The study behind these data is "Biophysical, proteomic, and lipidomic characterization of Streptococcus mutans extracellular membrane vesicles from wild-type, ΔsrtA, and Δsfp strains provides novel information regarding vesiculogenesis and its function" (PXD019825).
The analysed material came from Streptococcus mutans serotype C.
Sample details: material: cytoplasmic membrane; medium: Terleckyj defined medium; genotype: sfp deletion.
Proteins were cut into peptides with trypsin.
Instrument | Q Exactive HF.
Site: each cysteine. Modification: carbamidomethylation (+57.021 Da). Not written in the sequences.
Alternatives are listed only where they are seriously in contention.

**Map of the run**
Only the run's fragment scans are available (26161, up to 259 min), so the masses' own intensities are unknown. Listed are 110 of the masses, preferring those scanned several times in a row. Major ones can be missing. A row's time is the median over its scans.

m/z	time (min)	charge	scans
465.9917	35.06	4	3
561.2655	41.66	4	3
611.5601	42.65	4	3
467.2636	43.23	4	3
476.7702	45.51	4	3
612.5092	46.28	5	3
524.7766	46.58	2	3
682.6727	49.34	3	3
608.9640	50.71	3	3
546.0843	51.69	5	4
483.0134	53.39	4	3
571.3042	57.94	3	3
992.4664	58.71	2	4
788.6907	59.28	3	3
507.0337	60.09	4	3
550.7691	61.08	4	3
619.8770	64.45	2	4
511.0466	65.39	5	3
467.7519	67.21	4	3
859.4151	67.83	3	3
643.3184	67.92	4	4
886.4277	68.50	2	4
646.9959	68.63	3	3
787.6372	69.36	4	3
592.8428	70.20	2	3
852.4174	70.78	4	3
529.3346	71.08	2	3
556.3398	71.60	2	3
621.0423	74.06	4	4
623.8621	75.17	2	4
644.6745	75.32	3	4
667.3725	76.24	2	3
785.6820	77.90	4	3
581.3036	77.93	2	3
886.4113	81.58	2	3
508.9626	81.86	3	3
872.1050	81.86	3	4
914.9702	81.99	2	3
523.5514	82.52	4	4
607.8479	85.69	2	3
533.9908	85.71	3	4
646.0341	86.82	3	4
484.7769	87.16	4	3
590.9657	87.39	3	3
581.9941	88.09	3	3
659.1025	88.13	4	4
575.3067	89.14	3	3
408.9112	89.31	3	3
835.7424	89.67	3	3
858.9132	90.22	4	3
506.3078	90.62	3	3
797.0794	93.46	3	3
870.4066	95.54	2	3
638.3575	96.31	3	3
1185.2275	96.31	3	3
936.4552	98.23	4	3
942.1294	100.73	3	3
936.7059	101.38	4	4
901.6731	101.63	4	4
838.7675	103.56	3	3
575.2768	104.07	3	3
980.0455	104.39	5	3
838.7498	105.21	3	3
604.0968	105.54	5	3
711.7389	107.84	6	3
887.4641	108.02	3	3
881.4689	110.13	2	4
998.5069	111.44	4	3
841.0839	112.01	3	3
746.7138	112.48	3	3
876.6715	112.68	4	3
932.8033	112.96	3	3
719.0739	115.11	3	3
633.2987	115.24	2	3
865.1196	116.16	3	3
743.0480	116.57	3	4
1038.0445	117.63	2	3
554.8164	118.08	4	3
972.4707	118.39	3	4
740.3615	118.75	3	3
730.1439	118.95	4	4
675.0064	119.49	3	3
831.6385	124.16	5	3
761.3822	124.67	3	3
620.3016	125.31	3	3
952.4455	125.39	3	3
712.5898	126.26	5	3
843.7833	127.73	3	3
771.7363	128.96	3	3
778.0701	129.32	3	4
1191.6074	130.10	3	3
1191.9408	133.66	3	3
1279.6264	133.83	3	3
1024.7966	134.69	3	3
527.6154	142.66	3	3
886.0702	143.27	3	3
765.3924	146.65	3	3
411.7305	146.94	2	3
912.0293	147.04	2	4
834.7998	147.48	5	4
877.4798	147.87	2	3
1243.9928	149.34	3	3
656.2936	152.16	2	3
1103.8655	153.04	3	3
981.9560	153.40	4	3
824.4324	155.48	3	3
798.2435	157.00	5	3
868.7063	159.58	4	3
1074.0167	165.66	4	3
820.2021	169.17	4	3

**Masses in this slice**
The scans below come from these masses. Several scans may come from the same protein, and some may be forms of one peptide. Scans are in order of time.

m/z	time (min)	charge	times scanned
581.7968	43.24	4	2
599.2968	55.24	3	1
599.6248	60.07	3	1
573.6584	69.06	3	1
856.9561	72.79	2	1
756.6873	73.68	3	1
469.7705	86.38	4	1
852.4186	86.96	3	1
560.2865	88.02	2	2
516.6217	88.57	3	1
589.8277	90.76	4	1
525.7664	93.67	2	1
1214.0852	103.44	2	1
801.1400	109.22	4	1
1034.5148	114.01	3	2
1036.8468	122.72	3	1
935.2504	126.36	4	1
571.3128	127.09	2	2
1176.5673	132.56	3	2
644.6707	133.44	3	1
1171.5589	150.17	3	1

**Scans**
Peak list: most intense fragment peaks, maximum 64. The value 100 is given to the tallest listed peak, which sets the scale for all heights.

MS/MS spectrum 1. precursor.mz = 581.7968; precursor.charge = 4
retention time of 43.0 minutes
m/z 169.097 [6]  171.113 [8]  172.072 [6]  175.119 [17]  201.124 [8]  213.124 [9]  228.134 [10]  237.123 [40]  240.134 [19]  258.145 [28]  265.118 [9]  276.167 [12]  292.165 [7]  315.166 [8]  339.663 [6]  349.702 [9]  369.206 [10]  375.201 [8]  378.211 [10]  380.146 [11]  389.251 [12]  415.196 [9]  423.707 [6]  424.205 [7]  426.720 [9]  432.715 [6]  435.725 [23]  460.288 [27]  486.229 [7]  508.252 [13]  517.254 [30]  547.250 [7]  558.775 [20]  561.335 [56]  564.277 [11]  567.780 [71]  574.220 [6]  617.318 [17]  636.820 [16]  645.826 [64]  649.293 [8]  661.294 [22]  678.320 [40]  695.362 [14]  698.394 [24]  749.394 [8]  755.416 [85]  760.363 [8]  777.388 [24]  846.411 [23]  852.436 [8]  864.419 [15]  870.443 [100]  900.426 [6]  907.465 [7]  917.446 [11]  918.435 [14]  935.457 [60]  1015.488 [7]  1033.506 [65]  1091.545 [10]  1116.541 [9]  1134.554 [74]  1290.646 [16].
Rank 1: no confident match

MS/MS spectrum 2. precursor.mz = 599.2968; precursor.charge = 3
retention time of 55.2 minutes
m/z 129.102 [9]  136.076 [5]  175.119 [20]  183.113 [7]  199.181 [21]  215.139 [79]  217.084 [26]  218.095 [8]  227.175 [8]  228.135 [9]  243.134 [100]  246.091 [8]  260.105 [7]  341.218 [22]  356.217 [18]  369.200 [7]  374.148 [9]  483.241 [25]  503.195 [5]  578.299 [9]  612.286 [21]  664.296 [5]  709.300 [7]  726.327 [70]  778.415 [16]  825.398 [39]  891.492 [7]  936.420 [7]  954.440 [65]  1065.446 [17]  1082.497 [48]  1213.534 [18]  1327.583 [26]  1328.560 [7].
Rank 1: IELINMQEVNENGHR [almost certain, 99%]
What each peak is: 175.119 = y1 | 199.181 = internal LI-28 | 215.139 = a2 | 218.095 = internal NM-28 | 227.175 = internal LI | 228.135 = internal IN | 243.134 = b2 | 246.091 = internal NM | 260.105 = internal MQ | 341.218 = internal LIN | 356.217 = b3 | 369.200 = y3 | 374.148 = internal NMQ | 483.241 = y4 | 503.195 = internal NMQE | 612.286 = y5 | 664.296 = y11^2+ | 709.300 = y6-17 | 726.327 = y6 | 825.398 = y7 | 936.420 = y8-18 | 954.440 = y8 | 1082.497 = y9 | 1213.534 = y10 | 1327.583 = y11

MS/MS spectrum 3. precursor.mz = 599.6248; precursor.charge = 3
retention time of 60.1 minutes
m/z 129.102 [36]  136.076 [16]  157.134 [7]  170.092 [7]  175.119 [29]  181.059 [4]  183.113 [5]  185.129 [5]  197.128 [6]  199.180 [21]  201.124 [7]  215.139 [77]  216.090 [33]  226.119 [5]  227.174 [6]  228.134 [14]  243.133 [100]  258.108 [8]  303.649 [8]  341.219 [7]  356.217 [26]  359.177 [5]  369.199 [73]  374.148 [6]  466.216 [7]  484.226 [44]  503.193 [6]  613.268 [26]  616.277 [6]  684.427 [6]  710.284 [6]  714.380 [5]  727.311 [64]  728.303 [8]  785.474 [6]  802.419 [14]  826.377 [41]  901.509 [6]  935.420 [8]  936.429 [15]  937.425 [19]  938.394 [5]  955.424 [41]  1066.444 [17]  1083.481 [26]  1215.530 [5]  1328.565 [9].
Relative to scan 2, this peptide measures about 0.98 Da heavier. Recurring here: that scan's b2, b3, y1 and y3. Moved by the same mass: that scan's y4 to 484.226, y5 to 613.268, y6 to 727.311, y7 to 826.377, y8 to 955.424.
Rank 1: IELINMQEVNEN[Deamidated]GHR [almost certain, 99%]
What each peak is: 175.119 = y1 | 199.180 = internal LI-28 | 215.139 = a2 | 227.174 = internal LI | 228.134 = internal IN | 243.133 = b2 | 258.108 = internal QE | 341.219 = internal LIN | 356.217 = b3 | 369.199 = y3 | 374.148 = internal NMQ | 466.216 = y4-18 | 484.226 = y4 | 503.193 = internal NMQE | 613.268 = y5 | 710.284 = y6-17 | 714.380 = b6 | 727.311 = y6 | 826.377 = y7 | 938.394 = y8-17 | 955.424 = y8 | 1066.444 = y9-17 | 1083.481 = y9 | 1328.565 = y11

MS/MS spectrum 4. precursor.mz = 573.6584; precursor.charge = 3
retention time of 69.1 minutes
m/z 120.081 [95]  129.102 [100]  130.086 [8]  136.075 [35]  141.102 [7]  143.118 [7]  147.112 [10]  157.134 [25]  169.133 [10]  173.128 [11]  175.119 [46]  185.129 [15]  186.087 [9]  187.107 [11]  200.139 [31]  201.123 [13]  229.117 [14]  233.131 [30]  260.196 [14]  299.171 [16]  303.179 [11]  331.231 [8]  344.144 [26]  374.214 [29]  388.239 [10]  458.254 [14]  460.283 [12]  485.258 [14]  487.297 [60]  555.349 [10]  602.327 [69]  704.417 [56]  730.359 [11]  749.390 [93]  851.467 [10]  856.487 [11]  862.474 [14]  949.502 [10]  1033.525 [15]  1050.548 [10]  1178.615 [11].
Rank 1: IANLKQTSIFDLAQR selected as M+1 [almost certain, 99%]
What each peak is: 120.081 = imm F | 157.134 = a2 | 173.128 = internal SI-28 | 175.119 = y1 | 185.129 = b2 | 186.087 = internal AN | 201.123 = internal SI | 229.117 = internal DL | 299.171 = b3 | 303.179 = y2 | 374.214 = y3 | 487.297 = y4 | 602.327 = y5 | 749.390 = y6 | 856.487 = b8 | 862.474 = y7 | 949.502 = y8 | 1033.525 = y9-17 | 1050.548 = y9 | 1178.615 = y10

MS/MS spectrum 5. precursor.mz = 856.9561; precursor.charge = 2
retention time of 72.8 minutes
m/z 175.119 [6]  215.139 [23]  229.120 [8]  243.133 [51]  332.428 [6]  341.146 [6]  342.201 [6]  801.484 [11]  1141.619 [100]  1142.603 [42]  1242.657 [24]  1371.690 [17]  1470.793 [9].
Rank 1: IEVETPNEATIVIER [highly likely, 90%]
What each peak is: 175.119 = y1 | 215.139 = a2 | 229.120 = internal EV | 243.133 = b2 | 341.146 = internal PNE | 342.201 = b3 | 801.484 = y7 | 1141.619 = y10 | 1242.657 = y11 | 1371.690 = y12 | 1470.793 = y13

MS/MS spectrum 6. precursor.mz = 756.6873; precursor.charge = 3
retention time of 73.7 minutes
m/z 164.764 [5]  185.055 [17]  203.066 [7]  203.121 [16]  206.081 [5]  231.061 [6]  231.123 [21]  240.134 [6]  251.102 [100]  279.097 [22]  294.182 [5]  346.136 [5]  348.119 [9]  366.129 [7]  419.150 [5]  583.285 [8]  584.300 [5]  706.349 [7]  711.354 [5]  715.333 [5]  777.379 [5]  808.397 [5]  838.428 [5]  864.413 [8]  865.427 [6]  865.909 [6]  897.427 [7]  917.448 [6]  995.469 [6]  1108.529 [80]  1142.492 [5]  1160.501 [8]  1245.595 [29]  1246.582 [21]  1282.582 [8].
Rank 1: DYSATDIEKHPNWQFFNR [highly likely, 90%]
What each peak is: 251.102 = a2 | 279.097 = b2 | 348.119 = b3-18 | 366.129 = b3 | 419.150 = b4-18 | 583.285 = y4 | 711.354 = y5 | 808.397 = y12^2+ | 865.909 = y13^2+ | 897.427 = y6 | 995.469 = y16^2+ | 1108.529 = y8 | 1142.492 = b10-18 | 1160.501 = b10 | 1245.595 = y9

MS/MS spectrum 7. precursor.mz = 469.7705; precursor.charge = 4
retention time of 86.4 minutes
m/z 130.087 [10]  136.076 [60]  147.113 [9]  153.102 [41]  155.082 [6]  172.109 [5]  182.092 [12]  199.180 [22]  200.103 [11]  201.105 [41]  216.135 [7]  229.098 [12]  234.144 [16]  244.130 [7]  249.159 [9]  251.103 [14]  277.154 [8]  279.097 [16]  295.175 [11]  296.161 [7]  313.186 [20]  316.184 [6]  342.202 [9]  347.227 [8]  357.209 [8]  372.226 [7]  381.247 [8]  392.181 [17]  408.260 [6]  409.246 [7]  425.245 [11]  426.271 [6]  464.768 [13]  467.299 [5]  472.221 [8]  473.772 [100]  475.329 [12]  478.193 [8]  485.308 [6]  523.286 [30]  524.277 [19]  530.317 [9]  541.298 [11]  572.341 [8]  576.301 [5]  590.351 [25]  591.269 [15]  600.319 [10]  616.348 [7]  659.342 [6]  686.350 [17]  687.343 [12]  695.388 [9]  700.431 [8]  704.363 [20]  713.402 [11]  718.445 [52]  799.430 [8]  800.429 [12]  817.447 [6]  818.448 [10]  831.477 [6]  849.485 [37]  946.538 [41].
Rank 1: QALIDYLIPMKDKLSK [almost certain, 99%]
What each peak is: 130.087 = y1-17 | 136.076 = imm Y | 147.113 = y1 | 172.109 = a2 | 182.092 = b2-18 | 200.103 = b2 | 216.135 = y2-18 | 234.144 = y2 | 244.130 = internal KD | 249.159 = internal YL-28 | 251.103 = internal DY-28 | 277.154 = internal YL | 279.097 = internal DY | 295.175 = b3-18 | 296.161 = b3-17 | 313.186 = b3 | 316.184 = y8^3+ | 342.202 = internal LID | 347.227 = y3 | 372.226 = internal KDK | 392.181 = internal IDY | 408.260 = b4-18 | 409.246 = b4-17 | 425.245 = y7^2+ | 426.271 = b4 | 464.768 = y8-18^2+ | 472.221 = internal PMKD | 473.772 = y8^2+ | 485.308 = internal KDKL | 523.286 = b5-18 | 530.317 = y9^2+ | 541.298 = b5 | 572.341 = y5-18 | 590.351 = y5 | 600.319 = internal PMKDK | 686.350 = b6-18 | 700.431 = y6-18 | 704.363 = b6 | 713.402 = internal PMKDKL | 718.445 = y6 | 799.430 = b7-18 | 817.447 = b7 | 831.477 = y7-18 | 849.485 = y7 | 946.538 = y8

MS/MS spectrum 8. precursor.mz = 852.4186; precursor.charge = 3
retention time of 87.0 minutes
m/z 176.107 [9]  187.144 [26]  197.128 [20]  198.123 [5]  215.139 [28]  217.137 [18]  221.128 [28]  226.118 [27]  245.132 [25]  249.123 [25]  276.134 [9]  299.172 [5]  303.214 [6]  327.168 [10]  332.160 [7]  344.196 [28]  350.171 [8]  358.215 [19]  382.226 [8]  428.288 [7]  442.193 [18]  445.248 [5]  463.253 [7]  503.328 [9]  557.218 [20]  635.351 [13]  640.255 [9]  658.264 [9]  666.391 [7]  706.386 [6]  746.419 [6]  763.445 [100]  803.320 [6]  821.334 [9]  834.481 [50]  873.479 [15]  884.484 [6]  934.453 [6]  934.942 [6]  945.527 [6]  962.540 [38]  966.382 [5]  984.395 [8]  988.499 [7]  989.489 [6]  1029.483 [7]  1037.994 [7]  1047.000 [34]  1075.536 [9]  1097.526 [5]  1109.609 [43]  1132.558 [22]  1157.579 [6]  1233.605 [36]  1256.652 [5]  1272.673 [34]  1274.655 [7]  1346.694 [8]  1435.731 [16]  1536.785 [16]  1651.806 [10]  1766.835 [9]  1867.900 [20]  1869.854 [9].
Rank 1: ITFTPQTDDTYYFQAPYSLRK [almost certain, 99%]
What each peak is: 187.144 = a2 | 197.128 = b2-18 | 198.123 = internal PQ-28 | 215.139 = b2 | 221.128 = internal TF-28 | 226.118 = internal PQ | 249.123 = internal TF | 276.134 = internal FQ | 303.214 = y2 | 327.168 = internal TPQ | 332.160 = internal APY | 344.196 = b3-18 | 350.171 = internal TFT | 382.226 = y6^2+ | 442.193 = internal PQTD | 445.248 = b4-18 | 463.253 = b4 | 503.328 = y4 | 557.218 = internal PQTDD | 658.264 = internal PQTDDT | 666.391 = y5 | 746.419 = y6-17 | 763.445 = y6 | 834.481 = y7 | 934.453 = y15^2+ | 962.540 = y8 | 1037.994 = y17-18^2+ | 1047.000 = y17^2+ | 1097.526 = y18^2+ | 1109.609 = y9 | 1272.673 = y10 | 1435.731 = y11 | 1536.785 = y12 | 1651.806 = y13 | 1766.835 = y14

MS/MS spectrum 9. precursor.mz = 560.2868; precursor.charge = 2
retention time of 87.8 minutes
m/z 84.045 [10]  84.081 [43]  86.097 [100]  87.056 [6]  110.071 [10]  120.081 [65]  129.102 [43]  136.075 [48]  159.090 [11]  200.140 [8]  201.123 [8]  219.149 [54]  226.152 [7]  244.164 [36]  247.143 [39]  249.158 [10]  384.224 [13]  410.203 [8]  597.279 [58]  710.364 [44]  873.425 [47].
Rank 1: VFYIGSMFR [highly likely, 90%]
What each peak is: 86.097 = imm L/I | 120.081 = imm F | 136.075 = imm Y | 219.149 = a2 | 247.143 = b2 | 410.203 = b3 | 597.279 = y5 | 710.364 = y6 | 873.425 = y7

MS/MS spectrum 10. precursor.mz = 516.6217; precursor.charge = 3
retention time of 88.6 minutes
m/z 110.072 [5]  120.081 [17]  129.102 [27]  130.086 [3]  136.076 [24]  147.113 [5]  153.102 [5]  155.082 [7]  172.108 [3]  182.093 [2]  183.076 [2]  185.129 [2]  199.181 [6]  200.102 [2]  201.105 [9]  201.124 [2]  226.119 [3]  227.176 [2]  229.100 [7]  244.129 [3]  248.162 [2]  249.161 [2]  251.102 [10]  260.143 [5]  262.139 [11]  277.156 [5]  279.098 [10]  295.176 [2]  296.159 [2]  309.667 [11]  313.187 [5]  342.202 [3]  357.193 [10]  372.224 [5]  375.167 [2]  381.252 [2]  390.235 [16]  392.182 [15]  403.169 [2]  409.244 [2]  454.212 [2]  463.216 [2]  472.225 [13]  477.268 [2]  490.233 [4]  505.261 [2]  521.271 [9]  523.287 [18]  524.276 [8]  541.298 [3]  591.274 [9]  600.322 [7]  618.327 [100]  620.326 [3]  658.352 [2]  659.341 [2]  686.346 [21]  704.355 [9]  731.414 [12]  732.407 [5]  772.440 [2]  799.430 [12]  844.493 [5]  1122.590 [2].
Against scan 7, this peptide measures about 328.21 Da lighter. Shared peaks include that scan's b2, b3, b5, b6 and y1. Moved by the same mass, divided by the ion's charge: scan 7's y5 to 262.139 (y2 here), y6 to 390.235 (y3 here), y7 to 521.271 (y4 here), y8 to 618.327 (y5 here), y8^2+ to 309.667 (y5^2+ here).
Rank 1: QALIDYLIPMKDK [almost certain, 99%]
What each peak is: 129.102 = y1-18 | 130.086 = y1-17 | 136.076 = imm Y | 147.113 = y1 | 172.108 = a2 | 182.093 = b2-18 | 183.076 = b2-17 | 185.129 = internal AL | 199.181 = internal LI-28 | 200.102 = b2 | 201.105 = internal PM-28 | 227.176 = internal LI | 229.100 = internal PM | 244.129 = y2-18 | 249.161 = internal YL-28 | 251.102 = internal DY-28 | 260.143 = internal MK | 262.139 = y2 | 277.156 = internal YL | 279.098 = internal DY | 295.176 = b3-18 | 296.159 = b3-17 | 309.667 = y5^2+ | 313.187 = b3 | 342.202 = internal LID | 357.193 = internal PMK | 372.224 = y3-18 | 375.167 = internal MKD | 390.235 = y3 | 392.182 = internal IDY | 409.244 = b4-17 | 472.225 = internal PMKD | 505.261 = internal LIDY | 521.271 = y4 | 523.287 = b5-18 | 524.276 = b5-17 | 541.298 = b5 | 600.322 = y5-18 | 618.327 = y5 | 686.346 = b6-18 | 704.355 = b6 | 731.414 = y6 | 799.430 = b7-18 | 844.493 = y7 | 1122.590 = y9

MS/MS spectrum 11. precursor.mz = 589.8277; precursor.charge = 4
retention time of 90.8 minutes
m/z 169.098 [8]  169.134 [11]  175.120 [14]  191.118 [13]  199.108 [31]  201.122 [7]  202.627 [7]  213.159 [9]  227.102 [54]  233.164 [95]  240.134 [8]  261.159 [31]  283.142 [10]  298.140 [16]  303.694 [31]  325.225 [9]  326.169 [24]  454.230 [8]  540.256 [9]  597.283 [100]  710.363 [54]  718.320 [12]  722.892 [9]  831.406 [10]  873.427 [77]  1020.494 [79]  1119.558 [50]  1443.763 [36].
Compared with scan 9, this peptide measures about 1236.72 Da heavier. Shared peaks include that scan's y5, y6 and y7.
Rank 1: LFAPEVQKPVKVFYIGSMFR [highly likely, 90%]
What each peak is: 169.098 = internal AP | 175.120 = y1 | 199.108 = internal PE-28 | 227.102 = internal PE | 233.164 = a2 | 261.159 = b2 | 298.140 = internal APE | 325.225 = internal KPV | 326.169 = internal PEV | 454.230 = internal PEVQ | 540.256 = y4 | 597.283 = y5 | 710.363 = y6 | 873.427 = y7 | 1020.494 = y8 | 1119.558 = y9 | 1443.763 = y12

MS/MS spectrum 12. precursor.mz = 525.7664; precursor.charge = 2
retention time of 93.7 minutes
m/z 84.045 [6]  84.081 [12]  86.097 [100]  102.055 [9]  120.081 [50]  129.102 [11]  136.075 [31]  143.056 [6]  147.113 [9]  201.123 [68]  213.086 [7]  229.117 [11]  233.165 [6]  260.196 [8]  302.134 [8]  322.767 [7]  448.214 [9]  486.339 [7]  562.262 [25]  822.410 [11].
Rank 1: DLFLNWDK [almost certain, 99%]
What each peak is: 84.081 = imm K-17 | 86.097 = imm L/I | 120.081 = imm F | 129.102 = y1-18 | 147.113 = y1 | 201.123 = a2 | 229.117 = b2 | 448.214 = y3 | 562.262 = y4 | 822.410 = y6

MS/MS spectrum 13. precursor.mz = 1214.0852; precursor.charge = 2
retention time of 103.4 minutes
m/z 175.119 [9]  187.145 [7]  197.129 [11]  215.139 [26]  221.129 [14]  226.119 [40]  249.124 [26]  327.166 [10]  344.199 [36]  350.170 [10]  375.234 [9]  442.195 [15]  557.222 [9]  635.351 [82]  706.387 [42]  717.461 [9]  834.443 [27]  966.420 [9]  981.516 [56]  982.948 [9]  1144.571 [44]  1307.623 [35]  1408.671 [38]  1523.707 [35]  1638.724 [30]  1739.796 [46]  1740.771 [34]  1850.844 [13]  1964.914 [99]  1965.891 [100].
Compared with scan 8, this peptide measures about 128.08 Da lighter. The peaks in common include that scan's b2. Moved by the same mass: that scan's y7 to 706.387 (y6 here), y8 to 834.443 (y7 here), y9 to 981.516 (y8 here), y10 to 1144.571 (y9 here), y13 to 1523.707 (y12 here).
Rank 1: ITFTPQTDDTYYFQAPYSLR [highly likely, 90%]
What each peak is: 175.119 = y1 | 187.145 = a2 | 197.129 = b2-18 | 215.139 = b2 | 221.129 = internal TF-28 | 226.119 = internal PQ | 249.124 = internal TF | 327.166 = internal TPQ | 344.199 = b3-18 | 350.170 = internal TFT | 375.234 = y3 | 442.195 = internal PQTD | 557.222 = internal PQTDD | 635.351 = y5 | 706.387 = y6 | 834.443 = y7 | 981.516 = y8 | 982.948 = y16^2+ | 1144.571 = y9 | 1307.623 = y10 | 1408.671 = y11 | 1523.707 = y12 | 1638.724 = y13 | 1739.796 = y14 | 1850.844 = y15-17 | 1964.914 = y16

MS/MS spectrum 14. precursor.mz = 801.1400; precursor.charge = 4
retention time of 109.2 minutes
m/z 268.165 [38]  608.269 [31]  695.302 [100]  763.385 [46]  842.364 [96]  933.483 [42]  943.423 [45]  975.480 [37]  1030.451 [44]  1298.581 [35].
Rank 1: VGSSFLYSKNDPFLVSYPGLSTFSSNMEK [about even, 60%]
What each peak is: 268.165 = internal PGL | 608.269 = y5 | 695.302 = y6 | 842.364 = y7 | 943.423 = y8 | 1030.451 = y9

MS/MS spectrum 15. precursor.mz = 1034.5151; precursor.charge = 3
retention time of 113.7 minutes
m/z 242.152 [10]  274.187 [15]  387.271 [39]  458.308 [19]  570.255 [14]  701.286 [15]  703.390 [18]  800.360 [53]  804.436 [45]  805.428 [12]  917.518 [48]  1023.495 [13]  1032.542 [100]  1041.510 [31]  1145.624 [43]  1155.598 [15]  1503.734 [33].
Rank 1: TPNQEMVLQLQTSQDDQLDLTNMALVR [almost certain, 99%]
What each peak is: 274.187 = y2 | 387.271 = y3 | 458.308 = y4 | 570.255 = b5 | 701.286 = b6 | 703.390 = y6 | 800.360 = b7 | 804.436 = y7 | 917.518 = y8 | 1023.495 = b9-18 | 1032.542 = y9 | 1041.510 = b9 | 1145.624 = y10 | 1503.734 = y13

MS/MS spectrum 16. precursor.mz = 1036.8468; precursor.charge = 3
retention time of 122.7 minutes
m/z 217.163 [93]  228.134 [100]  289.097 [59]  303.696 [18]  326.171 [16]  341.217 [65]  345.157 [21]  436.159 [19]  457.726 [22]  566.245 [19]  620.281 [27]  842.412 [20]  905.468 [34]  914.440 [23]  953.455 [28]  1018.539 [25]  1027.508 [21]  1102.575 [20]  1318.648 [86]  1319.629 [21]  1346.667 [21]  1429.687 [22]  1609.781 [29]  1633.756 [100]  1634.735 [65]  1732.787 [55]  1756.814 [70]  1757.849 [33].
Rank 1: ALCQFISYAGQIFYQGQDIASDSIKER [about even, 60%]
What each peak is: 345.157 = b3 | 436.159 = internal CQF | 620.281 = b5 | 905.468 = y8 | 1018.539 = y9 | 1318.648 = y12 | 1429.687 = y13-17 | 1609.781 = y14 | 1756.814 = y15

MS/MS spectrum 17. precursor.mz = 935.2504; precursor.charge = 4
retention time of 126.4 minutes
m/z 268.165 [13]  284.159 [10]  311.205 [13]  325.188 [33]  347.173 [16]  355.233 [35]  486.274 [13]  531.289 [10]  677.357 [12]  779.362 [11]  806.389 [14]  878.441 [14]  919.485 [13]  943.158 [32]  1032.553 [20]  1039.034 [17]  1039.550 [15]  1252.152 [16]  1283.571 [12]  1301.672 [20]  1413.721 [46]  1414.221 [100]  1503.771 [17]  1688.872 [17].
Rank 1: LIQAFAPGIPQVYYVGFLAGKN[Deamidated]DLELLESTKEGR [about even, 40%] / LIQAFAPGIPQVYYVGFLAGKNDLELLESTKEGR selected as M+1 [less likely, 30%] / LIQAFAPGIPQ[Deamidated]VYYVGFLAGKNDLELLESTKEGR [less likely, 20%]
Either deamidation, or the instrument picked a heavier isotope.
What each peak is under the best match: 268.165 = internal PGI | 325.188 = internal PQV | 347.173 = internal QAF | 355.233 = b3 | 677.357 = y6 | 806.389 = y7 | 919.485 = y8 | 943.158 = y25^3+ | 1032.553 = y9 | 1039.550 = y19^2+ | 1252.152 = y22^2+ | 1301.672 = y23^2+ | 1414.221 = y25^2+

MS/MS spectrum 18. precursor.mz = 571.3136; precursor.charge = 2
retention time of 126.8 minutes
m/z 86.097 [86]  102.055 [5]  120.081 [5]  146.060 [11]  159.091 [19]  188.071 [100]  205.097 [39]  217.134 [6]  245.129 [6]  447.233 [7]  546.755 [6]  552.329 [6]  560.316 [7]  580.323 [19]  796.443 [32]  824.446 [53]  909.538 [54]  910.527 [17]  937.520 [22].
Rank 1: YRLFPFIW [highly likely, 90%]
What each peak is: 86.097 = imm L/I | 120.081 = imm F | 159.091 = imm W | 205.097 = y1 | 217.134 = internal FP-28 | 245.129 = internal FP | 552.329 = a4 | 580.323 = b4 | 824.446 = b6 | 909.538 = a7 | 937.520 = b7

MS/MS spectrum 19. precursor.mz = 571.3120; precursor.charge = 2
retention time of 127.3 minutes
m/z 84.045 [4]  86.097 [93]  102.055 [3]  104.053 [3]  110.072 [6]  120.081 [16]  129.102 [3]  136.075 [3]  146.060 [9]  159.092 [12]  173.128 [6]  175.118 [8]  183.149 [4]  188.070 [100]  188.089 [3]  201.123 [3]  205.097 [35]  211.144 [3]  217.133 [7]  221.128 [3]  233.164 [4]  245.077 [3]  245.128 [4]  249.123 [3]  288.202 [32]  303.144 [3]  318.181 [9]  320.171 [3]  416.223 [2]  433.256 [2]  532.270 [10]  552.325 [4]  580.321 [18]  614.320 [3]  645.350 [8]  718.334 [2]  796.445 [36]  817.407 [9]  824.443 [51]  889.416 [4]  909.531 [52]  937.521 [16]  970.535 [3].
Same precursor as scan 18. Shared peaks include scan 18's b4, b6, b7 and y1.
Rank 1: YRLFPFIW [almost certain, 99%]
What each peak is: 86.097 = imm L/I | 120.081 = imm F | 136.075 = imm Y | 159.092 = imm W | 205.097 = y1 | 217.133 = internal FP-28 | 245.128 = internal FP | 303.144 = b2-17 | 318.181 = y2 | 320.171 = b2 | 433.256 = b3 | 552.325 = a4 | 580.321 = b4 | 796.445 = a6 | 824.443 = b6 | 909.531 = a7 | 937.521 = b7

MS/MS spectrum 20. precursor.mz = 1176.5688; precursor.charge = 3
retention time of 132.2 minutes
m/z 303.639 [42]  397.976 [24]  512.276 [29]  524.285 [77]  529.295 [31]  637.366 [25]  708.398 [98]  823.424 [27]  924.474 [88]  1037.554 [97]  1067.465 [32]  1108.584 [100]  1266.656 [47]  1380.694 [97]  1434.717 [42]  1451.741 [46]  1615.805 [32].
Rank 1: STINLFNSM[Oxidation]GDVGGNAATFYANGTALTDALYSVR [highly likely, 90%]
What each peak is: 512.276 = b5-17 | 524.285 = y4 | 529.295 = b5 | 637.366 = y5 | 708.398 = y6 | 823.424 = y7 | 924.474 = y8 | 1037.554 = y9 | 1108.584 = y10 | 1266.656 = y12 | 1380.694 = y13 | 1434.717 = y14-17 | 1451.741 = y14

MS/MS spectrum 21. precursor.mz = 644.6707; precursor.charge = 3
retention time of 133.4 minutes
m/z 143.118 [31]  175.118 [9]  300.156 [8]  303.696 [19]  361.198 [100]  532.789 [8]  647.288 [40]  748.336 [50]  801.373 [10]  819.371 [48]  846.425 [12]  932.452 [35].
Rank 1: GIFNGIDALVLATGNDWR [highly likely, 90%]
What each peak is: 143.118 = a2 | 175.118 = y1 | 300.156 = internal IDA | 361.198 = y2 | 647.288 = y5 | 748.336 = y6 | 819.371 = y7 | 932.452 = y8

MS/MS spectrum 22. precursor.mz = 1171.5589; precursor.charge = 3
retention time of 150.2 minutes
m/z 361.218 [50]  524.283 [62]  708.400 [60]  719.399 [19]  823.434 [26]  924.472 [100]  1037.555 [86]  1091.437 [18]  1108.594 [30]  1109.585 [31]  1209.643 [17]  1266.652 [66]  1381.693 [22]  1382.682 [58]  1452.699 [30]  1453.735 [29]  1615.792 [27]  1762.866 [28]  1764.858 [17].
Against scan 20, the neutral mass is about 15.03 Da lighter. Recurring here: scan 20's y4, y6, y7, y8, y9, y10 and y12.
Rank 1: STINLFNSMGDVGGNAATFYAN[Deamidated]GTALTDALYSVR [highly likely, 90%]
What each peak is: 361.218 = y3 | 524.283 = y4 | 708.400 = y6 | 823.434 = y7 | 924.472 = y8 | 1037.555 = y9 | 1108.594 = y10 | 1209.643 = y11 | 1266.652 = y12 | 1381.693 = y13 | 1615.792 = y15 | 1762.866 = y16

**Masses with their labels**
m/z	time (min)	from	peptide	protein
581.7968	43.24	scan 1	no label	-
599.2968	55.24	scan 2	IELINMQEVNENGHR	Transmembrane protein (Q8DRY9)
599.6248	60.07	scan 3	IELINMQEVNEN[Deamidated]GHR	Transmembrane protein (Q8DRY9)
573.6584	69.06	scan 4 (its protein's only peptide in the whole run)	IANLKQTSIFDLAQR selected as M+1	sdcBA (rests on one peptide)
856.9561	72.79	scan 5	IEVETPNEATIVIER	gtfA
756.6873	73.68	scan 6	DYSATDIEKHPNWQFFNR	Transmembrane protein (Q8DRY9)
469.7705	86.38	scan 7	QALIDYLIPMKDKLSK	hisS
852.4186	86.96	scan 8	ITFTPQTDDTYYFQAPYSLRK	Transmembrane protein (Q8DRY9)
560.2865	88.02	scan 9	VFYIGSMFR	hisS
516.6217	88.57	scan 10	QALIDYLIPMKDK	hisS
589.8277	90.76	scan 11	LFAPEVQKPVKVFYIGSMFR	hisS
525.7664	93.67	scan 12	DLFLNWDK	gtfA
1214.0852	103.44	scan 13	ITFTPQTDDTYYFQAPYSLR	Transmembrane protein (Q8DRY9)
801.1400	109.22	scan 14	VGSSFLYSKNDPFLVSYPGLSTFSSNMEK (uncertain)	Transmembrane protein (Q8DRY9), if the peptide is right
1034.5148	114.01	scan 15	TPNQEMVLQLQTSQDDQLDLTNMALVR	Transmembrane protein (Q8DRY9)
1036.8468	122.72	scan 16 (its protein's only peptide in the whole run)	ALCQFISYAGQIFYQGQDIASDSIKER (uncertain)	sdcBA, if the peptide is right (rests on one peptide)
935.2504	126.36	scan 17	LIQAFAPGIPQVYYVGFLAGKN[Deamidated]DLELLESTKEGR (uncertain)	gtfA
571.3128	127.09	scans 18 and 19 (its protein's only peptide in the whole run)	YRLFPFIW	Isoprenylcysteine carboxylmethyltransferase family protein (A0AAX1K0X8) (rests on one peptide)
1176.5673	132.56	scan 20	STINLFNSM[Oxidation]GDVGGNAATFYANGTALTDALYSVR	Transmembrane protein (Q8DRY9)
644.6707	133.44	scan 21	GIFNGIDALVLATGNDWR	3-hydroxy-3-methylglutaryl coenzyme A reductase (A0AAX1K533)
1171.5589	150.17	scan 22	STINLFNSMGDVGGNAATFYAN[Deamidated]GTALTDALYSVR	Transmembrane protein (Q8DRY9)

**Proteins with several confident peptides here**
- Scans 2, 3, 6, 8, 13, 15, 20 and 22: 6 peptides of Transmembrane protein (SMU_2066c, Q8DRY9). These scans cover residues 613-646, 653-670, 746-760, 775-795 and 827-853 of its 974 residues. Scan 14 may belong here too.
- Scans 5, 12 and 17: 3 peptides of Sucrose phosphorylase (gtfA, P10249). These scans cover residues 109-116, 359-392 and 435-449 of its 481 residues.
- Scans 7, 9, 10 and 11: 4 peptides of Histidine--tRNA ligase (hisS, Q8CWW2). These scans cover residues 95-114 and 179-194 of its 429 residues.